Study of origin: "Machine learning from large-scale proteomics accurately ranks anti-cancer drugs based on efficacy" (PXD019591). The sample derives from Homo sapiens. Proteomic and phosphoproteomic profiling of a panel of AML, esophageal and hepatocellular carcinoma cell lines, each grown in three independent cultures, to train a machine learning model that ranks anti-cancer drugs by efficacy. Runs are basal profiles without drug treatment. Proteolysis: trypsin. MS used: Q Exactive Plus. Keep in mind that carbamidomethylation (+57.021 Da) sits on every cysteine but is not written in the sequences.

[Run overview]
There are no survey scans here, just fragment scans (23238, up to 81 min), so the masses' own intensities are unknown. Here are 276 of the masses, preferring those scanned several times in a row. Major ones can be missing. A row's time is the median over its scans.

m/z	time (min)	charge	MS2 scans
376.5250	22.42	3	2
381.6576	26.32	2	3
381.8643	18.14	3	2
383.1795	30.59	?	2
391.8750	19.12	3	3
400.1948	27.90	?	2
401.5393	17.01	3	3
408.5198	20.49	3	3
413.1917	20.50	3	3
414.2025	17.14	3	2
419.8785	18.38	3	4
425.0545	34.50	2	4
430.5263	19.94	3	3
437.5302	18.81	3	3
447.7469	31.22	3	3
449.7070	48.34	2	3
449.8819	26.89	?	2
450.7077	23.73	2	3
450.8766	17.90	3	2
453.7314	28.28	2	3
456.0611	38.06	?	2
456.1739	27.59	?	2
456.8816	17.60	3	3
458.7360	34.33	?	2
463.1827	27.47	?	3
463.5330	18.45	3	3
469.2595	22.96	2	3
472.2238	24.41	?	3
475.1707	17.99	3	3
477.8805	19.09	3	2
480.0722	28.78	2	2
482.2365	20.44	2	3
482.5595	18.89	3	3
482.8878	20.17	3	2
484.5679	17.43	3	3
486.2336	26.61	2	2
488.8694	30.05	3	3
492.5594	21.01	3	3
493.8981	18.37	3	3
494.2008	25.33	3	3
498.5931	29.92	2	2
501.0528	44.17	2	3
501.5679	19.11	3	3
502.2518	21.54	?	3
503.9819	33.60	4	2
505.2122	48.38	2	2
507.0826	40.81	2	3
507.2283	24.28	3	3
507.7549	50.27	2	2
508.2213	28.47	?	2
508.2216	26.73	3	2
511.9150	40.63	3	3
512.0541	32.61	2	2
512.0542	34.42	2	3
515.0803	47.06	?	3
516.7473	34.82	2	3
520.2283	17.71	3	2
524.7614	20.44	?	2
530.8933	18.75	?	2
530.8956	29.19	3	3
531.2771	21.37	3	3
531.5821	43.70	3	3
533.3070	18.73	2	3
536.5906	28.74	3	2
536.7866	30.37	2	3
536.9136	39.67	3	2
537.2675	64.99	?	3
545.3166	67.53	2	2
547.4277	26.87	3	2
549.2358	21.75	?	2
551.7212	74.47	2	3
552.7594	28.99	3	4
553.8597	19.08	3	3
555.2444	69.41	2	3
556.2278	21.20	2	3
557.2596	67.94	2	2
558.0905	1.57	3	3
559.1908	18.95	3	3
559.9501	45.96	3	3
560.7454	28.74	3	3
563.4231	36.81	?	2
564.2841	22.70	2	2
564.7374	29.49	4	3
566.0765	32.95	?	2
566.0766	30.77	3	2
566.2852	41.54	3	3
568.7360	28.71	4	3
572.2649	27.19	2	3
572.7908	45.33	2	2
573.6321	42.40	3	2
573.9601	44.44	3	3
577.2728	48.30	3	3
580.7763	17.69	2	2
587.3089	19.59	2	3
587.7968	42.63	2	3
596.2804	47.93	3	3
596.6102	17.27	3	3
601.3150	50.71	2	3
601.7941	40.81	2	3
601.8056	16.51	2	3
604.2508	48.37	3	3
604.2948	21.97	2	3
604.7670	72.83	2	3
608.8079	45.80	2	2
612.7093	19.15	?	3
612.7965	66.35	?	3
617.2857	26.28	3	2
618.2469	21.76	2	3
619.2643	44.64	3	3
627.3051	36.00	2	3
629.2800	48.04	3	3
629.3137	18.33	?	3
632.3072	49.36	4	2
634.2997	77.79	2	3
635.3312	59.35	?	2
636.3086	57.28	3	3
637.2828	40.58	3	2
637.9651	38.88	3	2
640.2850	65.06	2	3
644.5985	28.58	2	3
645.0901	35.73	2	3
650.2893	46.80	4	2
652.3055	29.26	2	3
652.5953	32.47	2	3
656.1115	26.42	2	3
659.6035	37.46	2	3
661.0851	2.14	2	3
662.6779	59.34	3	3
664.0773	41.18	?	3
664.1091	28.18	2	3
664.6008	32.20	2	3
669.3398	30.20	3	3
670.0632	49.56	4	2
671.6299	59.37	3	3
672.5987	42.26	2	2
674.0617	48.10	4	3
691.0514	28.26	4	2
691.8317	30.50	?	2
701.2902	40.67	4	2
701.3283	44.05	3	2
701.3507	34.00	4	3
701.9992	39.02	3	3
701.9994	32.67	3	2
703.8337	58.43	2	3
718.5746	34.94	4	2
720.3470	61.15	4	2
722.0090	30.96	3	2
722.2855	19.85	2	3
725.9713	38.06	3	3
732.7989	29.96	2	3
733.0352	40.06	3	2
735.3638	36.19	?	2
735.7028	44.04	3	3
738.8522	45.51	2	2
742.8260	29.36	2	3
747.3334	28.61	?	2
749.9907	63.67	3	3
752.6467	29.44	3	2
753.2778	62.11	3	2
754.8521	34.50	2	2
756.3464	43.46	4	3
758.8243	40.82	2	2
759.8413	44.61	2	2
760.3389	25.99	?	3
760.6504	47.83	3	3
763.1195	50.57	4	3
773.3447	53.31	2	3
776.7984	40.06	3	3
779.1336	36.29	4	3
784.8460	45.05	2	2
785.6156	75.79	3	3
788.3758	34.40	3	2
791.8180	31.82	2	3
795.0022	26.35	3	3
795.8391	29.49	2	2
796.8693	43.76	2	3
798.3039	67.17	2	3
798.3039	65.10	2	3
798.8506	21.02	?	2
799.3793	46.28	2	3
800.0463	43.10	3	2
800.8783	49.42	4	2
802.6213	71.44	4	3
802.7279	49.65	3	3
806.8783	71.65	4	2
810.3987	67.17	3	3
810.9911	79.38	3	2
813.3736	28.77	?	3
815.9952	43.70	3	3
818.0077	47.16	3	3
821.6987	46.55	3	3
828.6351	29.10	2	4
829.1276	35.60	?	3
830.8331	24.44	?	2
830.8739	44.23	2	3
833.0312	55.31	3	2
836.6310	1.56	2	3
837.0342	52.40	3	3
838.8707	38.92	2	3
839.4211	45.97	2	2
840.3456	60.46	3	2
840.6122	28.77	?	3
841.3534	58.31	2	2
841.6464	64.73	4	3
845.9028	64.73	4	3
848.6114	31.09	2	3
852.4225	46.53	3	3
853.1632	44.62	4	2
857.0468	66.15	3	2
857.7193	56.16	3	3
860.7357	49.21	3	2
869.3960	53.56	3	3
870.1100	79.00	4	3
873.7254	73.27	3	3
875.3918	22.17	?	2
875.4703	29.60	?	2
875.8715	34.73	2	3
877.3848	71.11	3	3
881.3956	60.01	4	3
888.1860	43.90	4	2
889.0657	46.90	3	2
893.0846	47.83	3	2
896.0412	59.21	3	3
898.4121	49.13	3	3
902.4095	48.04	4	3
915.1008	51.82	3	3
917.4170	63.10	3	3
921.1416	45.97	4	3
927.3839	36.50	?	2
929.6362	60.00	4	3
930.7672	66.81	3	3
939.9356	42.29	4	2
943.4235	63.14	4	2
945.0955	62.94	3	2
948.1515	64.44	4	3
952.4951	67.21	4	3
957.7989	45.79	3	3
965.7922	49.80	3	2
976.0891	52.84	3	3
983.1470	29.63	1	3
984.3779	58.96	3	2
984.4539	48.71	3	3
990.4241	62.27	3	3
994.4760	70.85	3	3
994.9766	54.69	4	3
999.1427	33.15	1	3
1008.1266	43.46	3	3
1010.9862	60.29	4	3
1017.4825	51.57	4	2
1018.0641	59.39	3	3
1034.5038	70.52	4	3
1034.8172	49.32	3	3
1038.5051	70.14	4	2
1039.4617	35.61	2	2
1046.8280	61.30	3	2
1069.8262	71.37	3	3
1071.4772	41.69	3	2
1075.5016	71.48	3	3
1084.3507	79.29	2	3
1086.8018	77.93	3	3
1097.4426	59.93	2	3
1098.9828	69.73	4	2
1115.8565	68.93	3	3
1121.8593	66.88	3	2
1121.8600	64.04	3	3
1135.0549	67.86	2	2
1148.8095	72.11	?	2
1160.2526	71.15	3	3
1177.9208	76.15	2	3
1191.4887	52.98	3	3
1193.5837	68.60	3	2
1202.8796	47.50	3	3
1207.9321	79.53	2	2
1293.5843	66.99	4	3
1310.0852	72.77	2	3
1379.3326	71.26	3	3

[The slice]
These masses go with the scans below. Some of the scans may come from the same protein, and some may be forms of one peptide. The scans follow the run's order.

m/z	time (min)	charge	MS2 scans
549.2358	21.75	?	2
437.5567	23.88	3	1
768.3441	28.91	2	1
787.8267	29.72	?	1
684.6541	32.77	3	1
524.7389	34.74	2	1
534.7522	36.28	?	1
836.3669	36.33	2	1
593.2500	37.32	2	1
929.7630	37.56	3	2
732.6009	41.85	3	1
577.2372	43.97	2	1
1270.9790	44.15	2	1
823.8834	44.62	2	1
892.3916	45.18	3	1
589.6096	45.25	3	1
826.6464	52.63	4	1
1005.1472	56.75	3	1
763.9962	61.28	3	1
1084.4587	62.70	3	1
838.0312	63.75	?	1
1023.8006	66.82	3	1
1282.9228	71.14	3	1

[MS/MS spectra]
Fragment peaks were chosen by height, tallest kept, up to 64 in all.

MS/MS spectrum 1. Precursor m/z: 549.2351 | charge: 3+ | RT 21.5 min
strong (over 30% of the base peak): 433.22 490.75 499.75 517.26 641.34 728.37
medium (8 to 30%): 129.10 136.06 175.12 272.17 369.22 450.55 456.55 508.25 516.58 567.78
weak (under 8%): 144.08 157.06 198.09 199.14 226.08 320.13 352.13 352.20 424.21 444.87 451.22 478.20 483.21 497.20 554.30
Peptide call: SS[Phospho]QETPAHSSGQPPR
Confidence: 0.50
Other possibilities: S[Phospho]SQETPAHSSGQPPR (confidence 0.40); SSQET[Phospho]PAHSSGQPPR (confidence 0.05)
Same sequence; the site is what is uncertain.
Source protein: SWI/SNF-related matrix-associated actin-dependent regulator of chromatin subfamily A-like protein 1 (SMARCAL1, Q9NZC9)
Peaks accounted for, taking the likeliest candidate: 157.06 (b2-H3PO4) | 175.12 (y1) | 272.17 (y2) | 352.20 (y3-NH3) | 369.22 (y3) | 424.21 (y8-H2O++) | 433.22 (y8++) | 508.25 (y10-H2O++) | 516.58 (precursor-H3PO4+++) | 517.26 (y10++) | 554.30 (y5) | 567.78 (y11++) | 641.34 (y6) | 728.37 (y7)

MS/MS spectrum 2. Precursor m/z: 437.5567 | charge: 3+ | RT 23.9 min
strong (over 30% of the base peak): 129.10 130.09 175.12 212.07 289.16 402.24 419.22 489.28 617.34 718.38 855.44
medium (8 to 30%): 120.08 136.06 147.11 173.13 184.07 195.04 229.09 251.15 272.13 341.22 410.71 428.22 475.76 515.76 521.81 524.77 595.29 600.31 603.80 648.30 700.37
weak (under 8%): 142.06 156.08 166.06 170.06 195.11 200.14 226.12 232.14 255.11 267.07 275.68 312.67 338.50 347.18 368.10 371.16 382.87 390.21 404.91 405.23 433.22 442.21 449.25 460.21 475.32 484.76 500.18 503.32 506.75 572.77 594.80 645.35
Peptide call: NNNLHTQSLNR
Confidence: 0.99
Source protein: Dual E2 ubiquitin-conjugating enzyme/E3 ubiquitin-protein ligase BIRC6 (BIRC6, Q9NR09)
Peaks accounted for: 175.12 (y1) | 212.07 (b2-NH3) | 229.09 (b2) | 251.15 (internal LH) | 272.13 (y2-NH3) | 289.16 (y2) | 402.24 (y3) | 419.22 (y7-H2O++) | 428.22 (y7++) | 475.76 (y8-H2O++) | 484.76 (y8++) | 489.28 (y4) | 600.31 (y5-NH3) | 617.34 (y5) | 700.37 (y6-H2O) | 718.38 (y6) | 855.44 (y7)

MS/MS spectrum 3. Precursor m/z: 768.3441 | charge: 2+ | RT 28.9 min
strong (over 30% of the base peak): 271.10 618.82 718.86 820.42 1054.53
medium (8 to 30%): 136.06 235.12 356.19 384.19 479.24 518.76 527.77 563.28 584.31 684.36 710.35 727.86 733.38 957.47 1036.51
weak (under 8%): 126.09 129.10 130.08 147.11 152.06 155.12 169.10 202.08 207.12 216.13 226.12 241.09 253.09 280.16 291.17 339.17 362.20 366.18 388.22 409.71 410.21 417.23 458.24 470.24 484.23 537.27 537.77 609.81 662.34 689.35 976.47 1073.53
Peptide call: SNS[Phospho]LPHSAVSNAGSK
Confidence: 0.99
Source protein: WD repeat-containing protein 20 (WDR20, Q8TBZ3)
Peaks accounted for: 129.10 (y1-H2O) | 130.08 (y1-NH3) | 147.11 (y1) | 202.08 (b2) | 207.12 (internal PH-CO) | 216.13 (y2-H2O) | 235.12 (internal PH) | 271.10 (b3-H3PO4) | 291.17 (y3) | 362.20 (y4) | 384.19 (b4-H3PO4) | 458.24 (y5-H2O) | 470.24 (y10-H2O++) | 479.24 (y10++) | 518.76 (y11-H2O++) | 527.77 (y11++) | 563.28 (y6) | 584.31 (y12++) | 618.82 (y13-H3PO4++) | 662.34 (y7) | 733.38 (y8) | 820.42 (y9) | 957.47 (y10) | 1036.51 (y11-H2O) | 1054.53 (y11)

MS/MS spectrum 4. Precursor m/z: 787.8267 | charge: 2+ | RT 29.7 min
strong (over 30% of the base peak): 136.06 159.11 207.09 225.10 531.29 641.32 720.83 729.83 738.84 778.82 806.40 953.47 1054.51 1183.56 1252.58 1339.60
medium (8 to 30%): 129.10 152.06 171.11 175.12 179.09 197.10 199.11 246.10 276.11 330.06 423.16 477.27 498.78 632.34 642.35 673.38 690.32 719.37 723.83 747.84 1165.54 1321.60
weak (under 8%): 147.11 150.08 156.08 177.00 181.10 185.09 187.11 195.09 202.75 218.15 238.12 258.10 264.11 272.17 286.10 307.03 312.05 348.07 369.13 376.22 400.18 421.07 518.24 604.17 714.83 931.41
Peptide call: HSS[Phospho]ETFSSTPSATR
Confidence: 0.99
Source protein: Insulin receptor substrate 1 (IRS1, P35568)
Peaks accounted for: 171.11 (internal TP-CO) | 175.12 (y1) | 181.10 (internal TP-H2O) | 185.09 (internal PS) | 197.10 (a2) | 199.11 (internal TP) | 207.09 (b2-H2O) | 225.10 (b2) | 423.16 (b4-H3PO4) | 531.29 (y5) | 604.17 (b5-H2O) | 632.34 (y6) | 719.37 (y7) | 738.84 (precursor-H3PO4++) | 778.82 (precursor-H2O++) | 806.40 (y8) | 953.47 (y9) | 1054.51 (y10) | 1165.54 (y11-H2O) | 1183.56 (y11) | 1252.58 (y12-H3PO4) | 1339.60 (y13-H3PO4)

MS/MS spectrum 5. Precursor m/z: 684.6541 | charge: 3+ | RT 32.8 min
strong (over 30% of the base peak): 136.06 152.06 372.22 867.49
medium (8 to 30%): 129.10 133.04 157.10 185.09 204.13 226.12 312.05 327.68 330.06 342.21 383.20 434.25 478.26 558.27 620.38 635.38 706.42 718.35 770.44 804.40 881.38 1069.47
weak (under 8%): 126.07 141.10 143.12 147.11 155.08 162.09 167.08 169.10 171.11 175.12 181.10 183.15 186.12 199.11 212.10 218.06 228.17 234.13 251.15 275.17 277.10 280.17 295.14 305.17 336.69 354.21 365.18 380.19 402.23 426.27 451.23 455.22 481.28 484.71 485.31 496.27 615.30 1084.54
Peptide call: KVSSSS[Phospho]PQSGCPSPTIPAGK
Confidence: 0.65
Other possibilities: KVSSS[Phospho]SPQSGCPSPTIPAGK (confidence 0.30)
Same sequence; the site is what is uncertain.
Source protein: Putative Polycomb group protein ASXL2 (ASXL2, Q76L83)
Peaks accounted for, taking the likeliest candidate: 129.10 (y1-H2O) | 133.04 (Imm-C(cam)) | 147.11 (y1) | 186.12 (y2-H2O) | 204.13 (y2) | 226.12 (internal PAG) | 228.17 (b2) | 275.17 (y3) | 342.21 (y7++) | 354.21 (y4-H2O) | 372.22 (y4) | 402.23 (b4) | 434.25 (y9++) | 484.71 (b9++) | 485.31 (y5) | 496.27 (internal PSPTI) | 770.44 (y8) | 867.49 (y9) | 881.38 (b8) | 1084.54 (y11)

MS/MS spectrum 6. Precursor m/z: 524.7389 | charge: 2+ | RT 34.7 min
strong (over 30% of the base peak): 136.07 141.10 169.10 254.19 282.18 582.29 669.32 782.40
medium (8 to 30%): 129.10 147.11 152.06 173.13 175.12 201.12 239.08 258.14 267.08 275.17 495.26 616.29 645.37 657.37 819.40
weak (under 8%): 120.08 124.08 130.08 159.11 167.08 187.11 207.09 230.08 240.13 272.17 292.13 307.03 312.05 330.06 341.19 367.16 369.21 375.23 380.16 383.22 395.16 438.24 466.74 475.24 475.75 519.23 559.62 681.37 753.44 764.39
Peptide call: S[Phospho]VLSSGYQK
Confidence: 0.99
Source protein: Torsin-1A-interacting protein 1 (TOR1AIP1, Q5JTV8)
Peaks accounted for: 129.10 (y1-H2O) | 130.08 (y1-NH3) | 147.11 (y1) | 169.10 (b2-H3PO4) | 173.13 (internal LS-CO) | 201.12 (internal LS) | 239.08 (a2) | 258.14 (y2-NH3) | 267.08 (b2) | 275.17 (y2) | 282.18 (b3-H3PO4) | 292.13 (internal YQ) | 369.21 (b4-H3PO4) | 380.16 (b3) | 395.16 (internal SSGY) | 438.24 (y3) | 475.75 (precursor-H3PO4++) | 495.26 (y4) | 582.29 (y5) | 669.32 (y6) | 764.39 (y7-H2O) | 782.40 (y7)

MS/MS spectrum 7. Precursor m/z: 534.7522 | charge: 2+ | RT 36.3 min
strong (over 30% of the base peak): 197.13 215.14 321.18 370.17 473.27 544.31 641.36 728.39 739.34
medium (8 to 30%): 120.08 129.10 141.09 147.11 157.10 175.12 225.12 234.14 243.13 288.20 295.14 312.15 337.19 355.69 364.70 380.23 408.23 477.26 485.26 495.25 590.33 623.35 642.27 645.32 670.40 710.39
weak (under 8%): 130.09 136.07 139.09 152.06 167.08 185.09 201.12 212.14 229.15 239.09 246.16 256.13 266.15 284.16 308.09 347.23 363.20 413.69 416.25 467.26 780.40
Peptide call: ELSPAGS[Phospho]ISK
Confidence: 0.99
Source protein: Poly(A)-specific ribonuclease PARN (PARN, O95453)
Peaks accounted for: 130.09 (y1-NH3) | 147.11 (y1) | 157.10 (internal SP-CO) | 167.08 (internal SP-H2O) | 185.09 (internal SP) | 201.12 (internal LS) | 215.14 (a2) | 225.12 (b2-H2O) | 234.14 (y2) | 243.13 (b2) | 256.13 (internal SPA) | 312.15 (b3-H2O) | 321.18 (y7-H3PO4++) | 347.23 (y3) | 364.70 (y8-H3PO4++) | 370.17 (y7++) | 413.69 (y8++) | 416.25 (y4-H3PO4) | 473.27 (y5-H3PO4) | 544.31 (y6-H3PO4) | 641.36 (y7-H3PO4) | 728.39 (y8-H3PO4) | 739.34 (y7)

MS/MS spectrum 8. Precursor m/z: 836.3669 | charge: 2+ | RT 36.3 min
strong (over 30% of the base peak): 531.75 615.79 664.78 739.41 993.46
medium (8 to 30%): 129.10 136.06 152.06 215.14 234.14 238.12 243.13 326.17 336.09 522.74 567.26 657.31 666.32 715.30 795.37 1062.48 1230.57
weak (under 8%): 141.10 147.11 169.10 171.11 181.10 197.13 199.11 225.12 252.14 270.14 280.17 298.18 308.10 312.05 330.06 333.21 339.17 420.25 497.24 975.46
Peptide call: ELTPAS[Phospho]PTCTNSVSK
Confidence: 0.99
Source protein: DNA excision repair protein ERCC-5 (ERCC5, P28715)
Peaks accounted for: 129.10 (y1-H2O) | 141.10 (internal PA-CO) | 147.11 (y1) | 169.10 (internal PA) | 171.11 (internal TP-CO) | 181.10 (internal TP-H2O) | 199.11 (internal TP) | 215.14 (a2) | 225.12 (b2-H2O) | 234.14 (y2) | 243.13 (b2) | 252.14 (internal TPA-H2O) | 270.14 (internal TPA) | 326.17 (b3-H2O) | 333.21 (y3) | 336.09 (internal PAS[Phospho]) | 420.25 (y4) | 497.24 (y9++) | 531.75 (y10-H3PO4++) | 567.26 (y11-H3PO4++) | 615.79 (y12-H3PO4++) | 664.78 (y12++) | 666.32 (y13-H3PO4++) | 715.30 (y13++) | 795.37 (y7) | 975.46 (y9-H2O) | 993.46 (y9) | 1062.48 (y10-H3PO4) | 1230.57 (y12-H3PO4)

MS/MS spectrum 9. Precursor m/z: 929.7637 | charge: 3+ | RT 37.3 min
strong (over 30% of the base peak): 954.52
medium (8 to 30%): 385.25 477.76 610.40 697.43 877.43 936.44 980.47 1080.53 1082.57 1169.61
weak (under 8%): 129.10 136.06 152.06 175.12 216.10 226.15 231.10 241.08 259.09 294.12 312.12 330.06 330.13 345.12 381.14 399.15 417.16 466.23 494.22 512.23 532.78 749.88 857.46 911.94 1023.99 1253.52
Peptide call: EEASLLSHS[Phospho]PGTSNQSQPCSPKPIR
Confidence: 0.98
Source protein: mRNA (2'-O-methyladenosine-N(6)-)-methyltransferase (PCIF1, Q9H4Z3)
Peaks accounted for: 175.12 (y1) | 216.10 (internal QS) | 226.15 (internal PK) | 231.10 (a2) | 241.08 (b2-H2O) | 259.09 (b2) | 312.12 (b3-H2O) | 330.13 (b3) | 345.12 (internal PCS) | 385.25 (y3) | 399.15 (b4-H2O) | 417.16 (b4) | 477.76 (y8++) | 512.23 (b5-H2O) | 532.78 (y9-H2O++) | 610.40 (y5) | 697.43 (y6) | 749.88 (y13++) | 857.46 (y7) | 877.43 (y16++) | 911.94 (y17-H3PO4++) | 936.44 (b9-H3PO4) | 954.52 (y8) | 980.47 (y18-H3PO4++) | 1023.99 (y19-H3PO4++) | 1080.53 (y20-H3PO4++) | 1082.57 (y9) | 1169.61 (y10)

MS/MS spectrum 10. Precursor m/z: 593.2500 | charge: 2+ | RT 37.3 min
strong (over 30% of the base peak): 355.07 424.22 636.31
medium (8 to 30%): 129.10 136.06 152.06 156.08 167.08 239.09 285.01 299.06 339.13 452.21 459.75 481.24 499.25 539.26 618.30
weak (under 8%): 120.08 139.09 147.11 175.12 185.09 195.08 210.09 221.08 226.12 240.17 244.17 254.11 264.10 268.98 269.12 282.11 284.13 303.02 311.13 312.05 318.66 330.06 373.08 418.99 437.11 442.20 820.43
Peptide call: DS[Phospho]PGIPPSAGAH
Confidence: 0.99
Source protein: Ribosomal protein S6 kinase alpha-1 (RPS6KA1, Q15418)
Peaks accounted for: 156.08 (y1) | 282.11 (b3-H3PO4) | 284.13 (y3) | 318.66 (y7++) | 339.13 (b4-H3PO4) | 437.11 (b4) | 442.20 (y5) | 452.21 (b5-H3PO4) | 481.24 (internal PPSAGA) | 539.26 (y6) | 618.30 (y7-H2O) | 636.31 (y7)

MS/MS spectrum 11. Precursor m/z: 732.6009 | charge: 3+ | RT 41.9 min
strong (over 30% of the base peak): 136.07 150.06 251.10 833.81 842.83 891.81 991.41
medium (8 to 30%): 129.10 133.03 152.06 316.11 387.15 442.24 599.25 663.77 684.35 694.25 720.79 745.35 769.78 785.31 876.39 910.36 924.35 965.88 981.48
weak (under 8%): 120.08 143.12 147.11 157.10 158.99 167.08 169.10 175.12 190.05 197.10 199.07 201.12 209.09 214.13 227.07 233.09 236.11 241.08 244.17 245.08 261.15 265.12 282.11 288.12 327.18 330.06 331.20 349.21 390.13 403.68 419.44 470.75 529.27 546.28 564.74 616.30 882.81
Peptide call: GRLDSSEMDHS[Phospho]ENEDYTM
Confidence: 0.99
Source protein: Sister chromatid cohesion protein PDS5 homolog B (PDS5B, Q9NTI5)
Peaks accounted for: 136.07 (Imm-Y) | 150.06 (y1) | 197.10 (b2-NH3) | 214.13 (b2) | 227.07 (internal ED-H2O) | 233.09 (y2-H2O) | 245.08 (internal ED) | 251.10 (y2) | 265.12 (internal YT) | 442.24 (b4) | 529.27 (b5) | 564.74 (b10++) | 599.25 (b11-H3PO4++) | 616.30 (b6) | 663.77 (b12-H3PO4++) | 720.79 (b13-H3PO4++) | 745.35 (b7) | 769.78 (b13++) | 785.31 (b14-H3PO4++) | 842.83 (b15-H3PO4++) | 876.39 (b8) | 882.81 (b15-H2O++) | 891.81 (b15++) | 924.35 (b16-H3PO4++) | 991.41 (b9)

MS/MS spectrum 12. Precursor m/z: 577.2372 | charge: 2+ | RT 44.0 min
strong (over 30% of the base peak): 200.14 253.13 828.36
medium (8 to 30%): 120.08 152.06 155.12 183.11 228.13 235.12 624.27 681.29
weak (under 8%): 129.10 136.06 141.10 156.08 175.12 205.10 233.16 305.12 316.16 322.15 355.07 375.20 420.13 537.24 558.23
Peptide call: NIFGSSQS[Phospho]PH
Confidence: 0.99
Source protein: Ras-related protein Rab-44 (RAB44, Q7Z6P3)
Peaks accounted for: 120.08 (Imm-F) | 156.08 (y1) | 200.14 (a2) | 205.10 (internal FG) | 228.13 (b2) | 235.12 (y2-H2O) | 253.13 (y2) | 322.15 (y3-H3PO4) | 375.20 (b3) | 420.13 (y3) | 537.24 (y5-H3PO4) | 624.27 (y6-H3PO4) | 681.29 (y7-H3PO4) | 828.36 (y8-H3PO4)

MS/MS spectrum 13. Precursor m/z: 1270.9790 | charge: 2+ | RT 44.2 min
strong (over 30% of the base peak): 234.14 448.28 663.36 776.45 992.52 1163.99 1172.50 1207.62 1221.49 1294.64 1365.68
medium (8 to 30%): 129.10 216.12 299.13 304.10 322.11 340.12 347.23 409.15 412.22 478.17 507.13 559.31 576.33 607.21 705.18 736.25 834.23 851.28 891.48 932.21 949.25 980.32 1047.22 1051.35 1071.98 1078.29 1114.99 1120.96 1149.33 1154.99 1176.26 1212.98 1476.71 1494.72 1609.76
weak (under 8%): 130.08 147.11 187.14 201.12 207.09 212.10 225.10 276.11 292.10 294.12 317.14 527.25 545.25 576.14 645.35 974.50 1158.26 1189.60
Peptide call: DSHS[Phospho]S[Phospho]EEDEASSQTDLSQTISK
Confidence: 0.98
Source protein: Torsin-1A-interacting protein 1 (TOR1AIP1, Q5JTV8)
Peaks accounted for: 129.10 (y1-H2O) | 130.08 (y1-NH3) | 147.11 (y1) | 201.12 (internal LS) | 207.09 (internal SH-H2O) | 225.10 (internal SH) | 234.14 (y2) | 299.13 (internal SQT-H2O) | 317.14 (internal SQT) | 322.11 (b3-H2O) | 340.12 (b3) | 347.23 (y3) | 409.15 (b4-H3PO4) | 448.28 (y4) | 507.13 (b4) | 559.31 (y5-NH3) | 576.14 (b5-H3PO4) | 576.33 (y5) | 645.35 (y6-H2O) | 663.36 (y6) | 705.18 (b6-H3PO4) | 776.45 (y7) | 834.23 (b7-H3PO4) | 891.48 (y8) | 932.21 (b7) | 949.25 (b8-H3PO4) | 992.52 (y9) | 1047.22 (b8) | 1120.96 (y20-H3PO4++) | 1149.33 (b10-H3PO4) | 1158.26 (b9-H2O) | 1189.60 (y11-H2O) | 1207.62 (y11) | 1294.64 (y12) | 1365.68 (y13) | 1476.71 (y14-H2O) | 1494.72 (y14) | 1609.76 (y15)

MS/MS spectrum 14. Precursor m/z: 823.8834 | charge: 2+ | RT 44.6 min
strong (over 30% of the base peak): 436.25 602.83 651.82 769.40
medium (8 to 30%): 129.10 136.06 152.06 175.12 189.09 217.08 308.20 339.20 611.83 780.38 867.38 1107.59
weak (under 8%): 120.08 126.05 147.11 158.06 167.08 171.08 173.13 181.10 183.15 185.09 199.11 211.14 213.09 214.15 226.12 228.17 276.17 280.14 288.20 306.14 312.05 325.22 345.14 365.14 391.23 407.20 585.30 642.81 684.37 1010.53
Peptide call: SEQPPLQPS[Phospho]PVMTR
Confidence: 0.99
Source protein: Torsin-1A-interacting protein 1 (TOR1AIP1, Q5JTV8)
Peaks accounted for: 175.12 (y1) | 183.15 (internal PL-CO) | 189.09 (a2) | 211.14 (internal PL) | 217.08 (b2) | 226.12 (internal QP) | 276.17 (y2) | 308.20 (internal PPL) | 339.20 (internal PLQ) | 345.14 (b3) | 407.20 (y3) | 436.25 (internal QPPL) | 602.83 (y11-H3PO4++) | 642.81 (y11-H2O++) | 651.82 (y11++) | 769.40 (y7-H3PO4) | 780.38 (b7) | 867.38 (y7) | 1010.53 (y9-H3PO4) | 1107.59 (y10-H3PO4)

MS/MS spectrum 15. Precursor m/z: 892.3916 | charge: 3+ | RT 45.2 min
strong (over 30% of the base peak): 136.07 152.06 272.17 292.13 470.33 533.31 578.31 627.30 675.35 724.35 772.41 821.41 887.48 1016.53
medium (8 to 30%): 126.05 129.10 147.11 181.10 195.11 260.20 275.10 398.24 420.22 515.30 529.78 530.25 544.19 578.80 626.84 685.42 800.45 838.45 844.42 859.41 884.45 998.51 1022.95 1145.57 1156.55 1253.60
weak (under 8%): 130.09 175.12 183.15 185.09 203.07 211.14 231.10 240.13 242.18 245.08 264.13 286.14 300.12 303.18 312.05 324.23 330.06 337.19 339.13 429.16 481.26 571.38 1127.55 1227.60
Peptide call: YQKLPSDEDES[Phospho]GTEESDNTPLLK
Confidence: 0.60
Other possibilities: YQKLPS[Phospho]DEDESGTEESDNTPLLK (confidence 0.30)
Same sequence; the site is what is uncertain.
Source protein: Kinase D-interacting substrate of 220 kDa (KIDINS220, Q9ULH0)
Peaks accounted for, taking the likeliest candidate: 129.10 (y1-H2O) | 130.09 (y1-NH3) | 147.11 (y1) | 242.18 (y2-H2O) | 260.20 (y2) | 264.13 (a2) | 275.10 (b2-NH3) | 292.13 (b2) | 324.23 (internal PLL) | 420.22 (b3) | 429.16 (internal PSDE) | 470.33 (y4) | 515.30 (b4-H2O) | 533.31 (b4) | 544.19 (internal PSDED) | 571.38 (y5) | 685.42 (y6) | 800.45 (y7) | 887.48 (y8) | 998.51 (y9-H2O) | 1016.53 (y9) | 1022.95 (y19-H3PO4++) | 1127.55 (y10-H2O) | 1145.57 (y10)

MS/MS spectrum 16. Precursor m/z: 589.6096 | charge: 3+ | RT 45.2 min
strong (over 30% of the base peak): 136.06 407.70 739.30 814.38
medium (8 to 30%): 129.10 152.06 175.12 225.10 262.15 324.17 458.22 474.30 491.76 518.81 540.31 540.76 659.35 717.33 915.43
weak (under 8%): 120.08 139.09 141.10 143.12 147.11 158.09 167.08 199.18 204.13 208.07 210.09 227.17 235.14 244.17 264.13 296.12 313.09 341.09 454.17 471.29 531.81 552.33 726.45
Peptide call: SHVADNDITPY[Phospho]LVSR
Confidence: 0.99
Source protein: Serine/threonine-protein kinase PRP4 homolog (PRP4K, Q13523)
Peaks accounted for: 158.09 (y1-NH3) | 175.12 (y1) | 225.10 (b2) | 262.15 (y2) | 313.09 (internal PY[Phospho]-CO) | 324.17 (b3) | 341.09 (internal PY[Phospho]) | 407.70 (y6++) | 454.17 (internal PY[Phospho]L) | 458.22 (y7++) | 474.30 (y4) | 717.33 (y5) | 739.30 (b7) | 814.38 (y6) | 915.43 (y7)

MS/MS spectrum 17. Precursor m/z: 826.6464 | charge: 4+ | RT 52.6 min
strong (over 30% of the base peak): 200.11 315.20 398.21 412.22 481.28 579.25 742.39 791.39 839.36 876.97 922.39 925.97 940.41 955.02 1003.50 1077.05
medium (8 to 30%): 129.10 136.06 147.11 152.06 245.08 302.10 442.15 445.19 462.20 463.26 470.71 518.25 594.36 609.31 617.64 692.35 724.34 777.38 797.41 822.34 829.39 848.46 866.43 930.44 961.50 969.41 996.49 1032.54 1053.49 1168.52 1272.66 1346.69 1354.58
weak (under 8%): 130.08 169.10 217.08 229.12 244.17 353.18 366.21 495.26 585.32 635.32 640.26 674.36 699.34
Peptide call: not identified

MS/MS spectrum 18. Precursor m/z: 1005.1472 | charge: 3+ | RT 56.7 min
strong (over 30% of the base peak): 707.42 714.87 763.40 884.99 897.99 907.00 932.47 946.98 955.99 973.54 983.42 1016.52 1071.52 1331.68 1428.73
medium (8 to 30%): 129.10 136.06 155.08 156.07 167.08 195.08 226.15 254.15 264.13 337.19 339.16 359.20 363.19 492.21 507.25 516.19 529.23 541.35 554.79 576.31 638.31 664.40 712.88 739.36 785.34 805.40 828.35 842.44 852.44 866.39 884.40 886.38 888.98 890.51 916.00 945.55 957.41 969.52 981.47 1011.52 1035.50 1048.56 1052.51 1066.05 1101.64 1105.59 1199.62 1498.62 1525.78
Peptide call: GPEGGSTAQVPAPTAS[Phospho]PPPEGPVLTFQSEK
Confidence: 0.65
Other possibilities: GPEGGSTAQVPAPT[Phospho]ASPPPEGPVLTFQSEK (confidence 0.20)
Same sequence; the site is what is uncertain.
Source protein: Menin (MEN1, O00255)
Peaks accounted for, taking the likeliest candidate: 129.10 (y1-H2O) | 155.08 (b2) | 254.15 (internal GPV) | 363.19 (y3) | 638.31 (y5) | 714.87 (y13++) | 739.36 (y6) | 763.40 (y14++) | 785.34 (b9) | 852.44 (y7) | 866.39 (b10-H2O) | 884.40 (b10) | 932.47 (y18-H3PO4++) | 981.47 (b11) | 1016.52 (y20-H3PO4++) | 1048.56 (y9) | 1052.51 (b12) | 1066.05 (y21-H3PO4++) | 1105.59 (y10) | 1331.68 (y12) | 1428.73 (y13) | 1525.78 (y14)

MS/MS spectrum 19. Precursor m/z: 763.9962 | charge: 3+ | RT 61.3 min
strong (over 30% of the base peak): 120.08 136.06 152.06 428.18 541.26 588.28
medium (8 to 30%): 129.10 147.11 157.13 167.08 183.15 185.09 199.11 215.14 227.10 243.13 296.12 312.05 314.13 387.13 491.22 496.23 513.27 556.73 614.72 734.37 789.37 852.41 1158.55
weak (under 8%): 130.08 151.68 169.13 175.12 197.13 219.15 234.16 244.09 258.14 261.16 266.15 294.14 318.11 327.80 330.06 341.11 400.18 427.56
Peptide call: [Gln->pyro-Glu]-QTVPSENIPLPECSS[Phospho]PPSCK
Confidence: 0.65
Other possibilities: [Gln->pyro-Glu]-QTVPSENIPLPECS[Phospho]SPPSCK (confidence 0.25)
Same sequence; the site is what is uncertain.
Source protein: BRCA1-associated RING domain protein 1 (BARD1, Q99728)
Peaks accounted for, taking the likeliest candidate: 129.10 (y1-H2O) | 147.11 (y1) | 185.09 (a2) | 294.14 (b3-H2O) | 296.12 (internal PSE-H2O) | 314.13 (internal PSE) | 387.13 (internal PEC) | 428.18 (internal PSEN) | 491.22 (y4) | 496.23 (b5) | 541.26 (internal PSENI) | 588.28 (y5) | 614.72 (y10++) | 852.41 (b8)

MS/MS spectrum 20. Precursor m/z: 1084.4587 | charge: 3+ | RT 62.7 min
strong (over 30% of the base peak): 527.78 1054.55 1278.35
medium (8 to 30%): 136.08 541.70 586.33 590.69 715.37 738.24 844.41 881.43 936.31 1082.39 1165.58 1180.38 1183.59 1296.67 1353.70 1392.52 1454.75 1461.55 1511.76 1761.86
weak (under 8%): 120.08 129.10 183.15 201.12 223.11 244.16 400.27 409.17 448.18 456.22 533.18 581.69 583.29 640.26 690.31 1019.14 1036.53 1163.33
Peptide call: [Acetyl]-AARDS[Phospho]DS[Phospho]EEDLVSYGTGLEPLEEGERPK
Confidence: 0.99
Source protein: G patch domain-containing protein 1 (GPATCH1, Q9BRR8)
Peaks accounted for: 129.10 (y1-H2O) | 136.08 (Imm-Y) | 244.16 (y2) | 400.27 (y3) | 409.17 (internal SYGT) | 456.22 (b4) | 527.78 (y9++) | 533.18 (b9-H3PO4++) | 583.29 (y10-H2O++) | 586.33 (y5) | 590.69 (b10-H3PO4++) | 640.26 (b6-H3PO4) | 715.37 (y6) | 738.24 (b6) | 844.41 (y7) | 881.43 (y16++) | 936.31 (b8-H3PO4) | 1036.53 (y9-H2O) | 1054.55 (y9) | 1163.33 (b9) | 1165.58 (y10-H2O) | 1180.38 (b10-H3PO4) | 1183.59 (y10) | 1278.35 (b10) | 1296.67 (y11) | 1353.70 (y12) | 1392.52 (b12-H3PO4) | 1454.75 (y13) | 1511.76 (y14) | 1761.86 (y16)

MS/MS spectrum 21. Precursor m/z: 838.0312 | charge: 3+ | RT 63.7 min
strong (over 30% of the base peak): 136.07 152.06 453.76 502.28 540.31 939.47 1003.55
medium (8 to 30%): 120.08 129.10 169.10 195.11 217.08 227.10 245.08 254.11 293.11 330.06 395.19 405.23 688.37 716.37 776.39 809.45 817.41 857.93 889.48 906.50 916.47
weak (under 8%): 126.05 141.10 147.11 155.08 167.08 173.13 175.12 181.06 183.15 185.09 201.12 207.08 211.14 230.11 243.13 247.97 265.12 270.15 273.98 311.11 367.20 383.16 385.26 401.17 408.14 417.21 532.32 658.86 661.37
Peptide call: DEYEYVS[Phospho]DDGELKIDEFPIR
Confidence: 0.80
Other possibilities: DEYEY[Phospho]VSDDGELKIDEFPIR (confidence 0.15)
Same sequence; the site is what is uncertain.
Source protein: Lysine-specific demethylase PHF2 (PHF2, O75151)
Peaks accounted for, taking the likeliest candidate: 120.08 (Imm-F) | 175.12 (y1) | 217.08 (a2) | 245.08 (b2) | 385.26 (y3) | 408.14 (b3) | 532.32 (y4) | 658.86 (y11++) | 661.37 (y5) | 716.37 (y12++) | 776.39 (y6) | 857.93 (y15-H3PO4++) | 889.48 (y7) | 939.47 (y16-H3PO4++)

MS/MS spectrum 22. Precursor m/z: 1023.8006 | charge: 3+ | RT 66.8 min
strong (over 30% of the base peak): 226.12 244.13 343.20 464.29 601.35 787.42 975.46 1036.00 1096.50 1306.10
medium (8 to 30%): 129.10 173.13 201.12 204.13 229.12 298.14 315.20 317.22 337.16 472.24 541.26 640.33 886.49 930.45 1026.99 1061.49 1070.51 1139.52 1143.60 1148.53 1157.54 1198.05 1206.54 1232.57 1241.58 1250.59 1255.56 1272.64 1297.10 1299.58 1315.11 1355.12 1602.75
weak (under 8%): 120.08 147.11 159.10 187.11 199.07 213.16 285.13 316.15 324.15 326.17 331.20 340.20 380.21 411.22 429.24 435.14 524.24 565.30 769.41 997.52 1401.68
Peptide call: unknown

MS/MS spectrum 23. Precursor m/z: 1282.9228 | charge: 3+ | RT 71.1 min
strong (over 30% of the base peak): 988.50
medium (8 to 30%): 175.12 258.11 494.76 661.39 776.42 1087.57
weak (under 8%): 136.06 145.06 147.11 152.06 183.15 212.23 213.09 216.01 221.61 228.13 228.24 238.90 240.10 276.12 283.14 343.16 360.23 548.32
Peptide call: SSTMNDLVQSMVLAGQWTGS[Phospho]TENLEVPDDISTGKR
Confidence: 0.20
Other possibilities: SSTMNDLVQS[Phospho]MVLAGQWTGSTENLEVPDDISTGKR (confidence 0.15); SSTMNDLVQSMVLAGQWTGST[Phospho]ENLEVPDDISTGKR (confidence 0.10); SSTMNDLVQSMVLAGQWT[Phospho]GSTENLEVPDDISTGKR (confidence 0.10); none of these (confidence 0.45)
Same sequence; the site is what is uncertain.
Source protein: a variant or close relative of Girdin (CCDC88A, Q3V6T2), if the peptide is right
Peaks accounted for, taking the likeliest candidate: 175.12 (y1) | 213.09 (internal PD) | 228.13 (internal VQ) | 258.11 (b3-H2O) | 276.12 (b3) | 343.16 (internal NDL) | 360.23 (y3) | 494.76 (y9++) | 548.32 (y5) | 661.39 (y6) | 776.42 (y7) | 988.50 (y9) | 1087.57 (y10)

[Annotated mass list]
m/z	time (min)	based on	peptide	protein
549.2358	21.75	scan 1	SS[Phospho]QETPAHSSGQPPR (site uncertain)	SMARCAL1
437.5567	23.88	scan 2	NNNLHTQSLNR	BIRC6
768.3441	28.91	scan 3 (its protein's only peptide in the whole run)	SNS[Phospho]LPHSAVSNAGSK	WDR20 (rests on one peptide)
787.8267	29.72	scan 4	HSS[Phospho]ETFSSTPSATR	IRS1
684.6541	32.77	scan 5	KVSSSS[Phospho]PQSGCPSPTIPAGK (site uncertain)	ASXL2
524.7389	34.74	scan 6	S[Phospho]VLSSGYQK	TOR1AIP1
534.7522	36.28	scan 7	ELSPAGS[Phospho]ISK	PARN
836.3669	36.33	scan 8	ELTPAS[Phospho]PTCTNSVSK	ERCC5
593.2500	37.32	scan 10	DS[Phospho]PGIPPSAGAH	RPS6KA1
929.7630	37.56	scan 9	EEASLLSHS[Phospho]PGTSNQSQPCSPKPIR	PCIF1
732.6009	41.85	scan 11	GRLDSSEMDHS[Phospho]ENEDYTM	PDS5B
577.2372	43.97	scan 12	NIFGSSQS[Phospho]PH	RAB44
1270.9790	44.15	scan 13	DSHS[Phospho]S[Phospho]EEDEASSQTDLSQTISK	TOR1AIP1
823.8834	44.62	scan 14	SEQPPLQPS[Phospho]PVMTR	TOR1AIP1
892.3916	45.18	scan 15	YQKLPSDEDES[Phospho]GTEESDNTPLLK (site uncertain)	KIDINS220
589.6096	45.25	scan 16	SHVADNDITPY[Phospho]LVSR	PRP4K
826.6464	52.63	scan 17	not assigned	-
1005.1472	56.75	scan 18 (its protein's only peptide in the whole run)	GPEGGSTAQVPAPTAS[Phospho]PPPEGPVLTFQSEK (site uncertain)	MEN1 (rests on one peptide)
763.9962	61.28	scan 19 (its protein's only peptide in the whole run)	[Gln->pyro-Glu]-QTVPSENIPLPECSS[Phospho]PPSCK (site uncertain)	BARD1 (rests on one peptide)
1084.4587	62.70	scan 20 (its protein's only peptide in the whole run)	[Acetyl]-AARDS[Phospho]DS[Phospho]EEDLVSYGTGLEPLEEGERPK	GPATCH1 (rests on one peptide)
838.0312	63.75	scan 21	DEYEYVS[Phospho]DDGELKIDEFPIR (site uncertain)	PHF2
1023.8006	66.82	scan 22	not assigned	-
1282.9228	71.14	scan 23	SSTMNDLVQSMVLAGQWTGS[Phospho]TENLEVPDDISTGKR (only a guess)	a variant or close relative of CCDC88A, if the peptide is right

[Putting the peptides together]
- Scans 6, 13 and 14: 3 peptides of Torsin-1A-interacting protein 1 (TOR1AIP1, Q5JTV8). These scans cover residues 135-148, 153-174 and 277-285 of its 583 residues.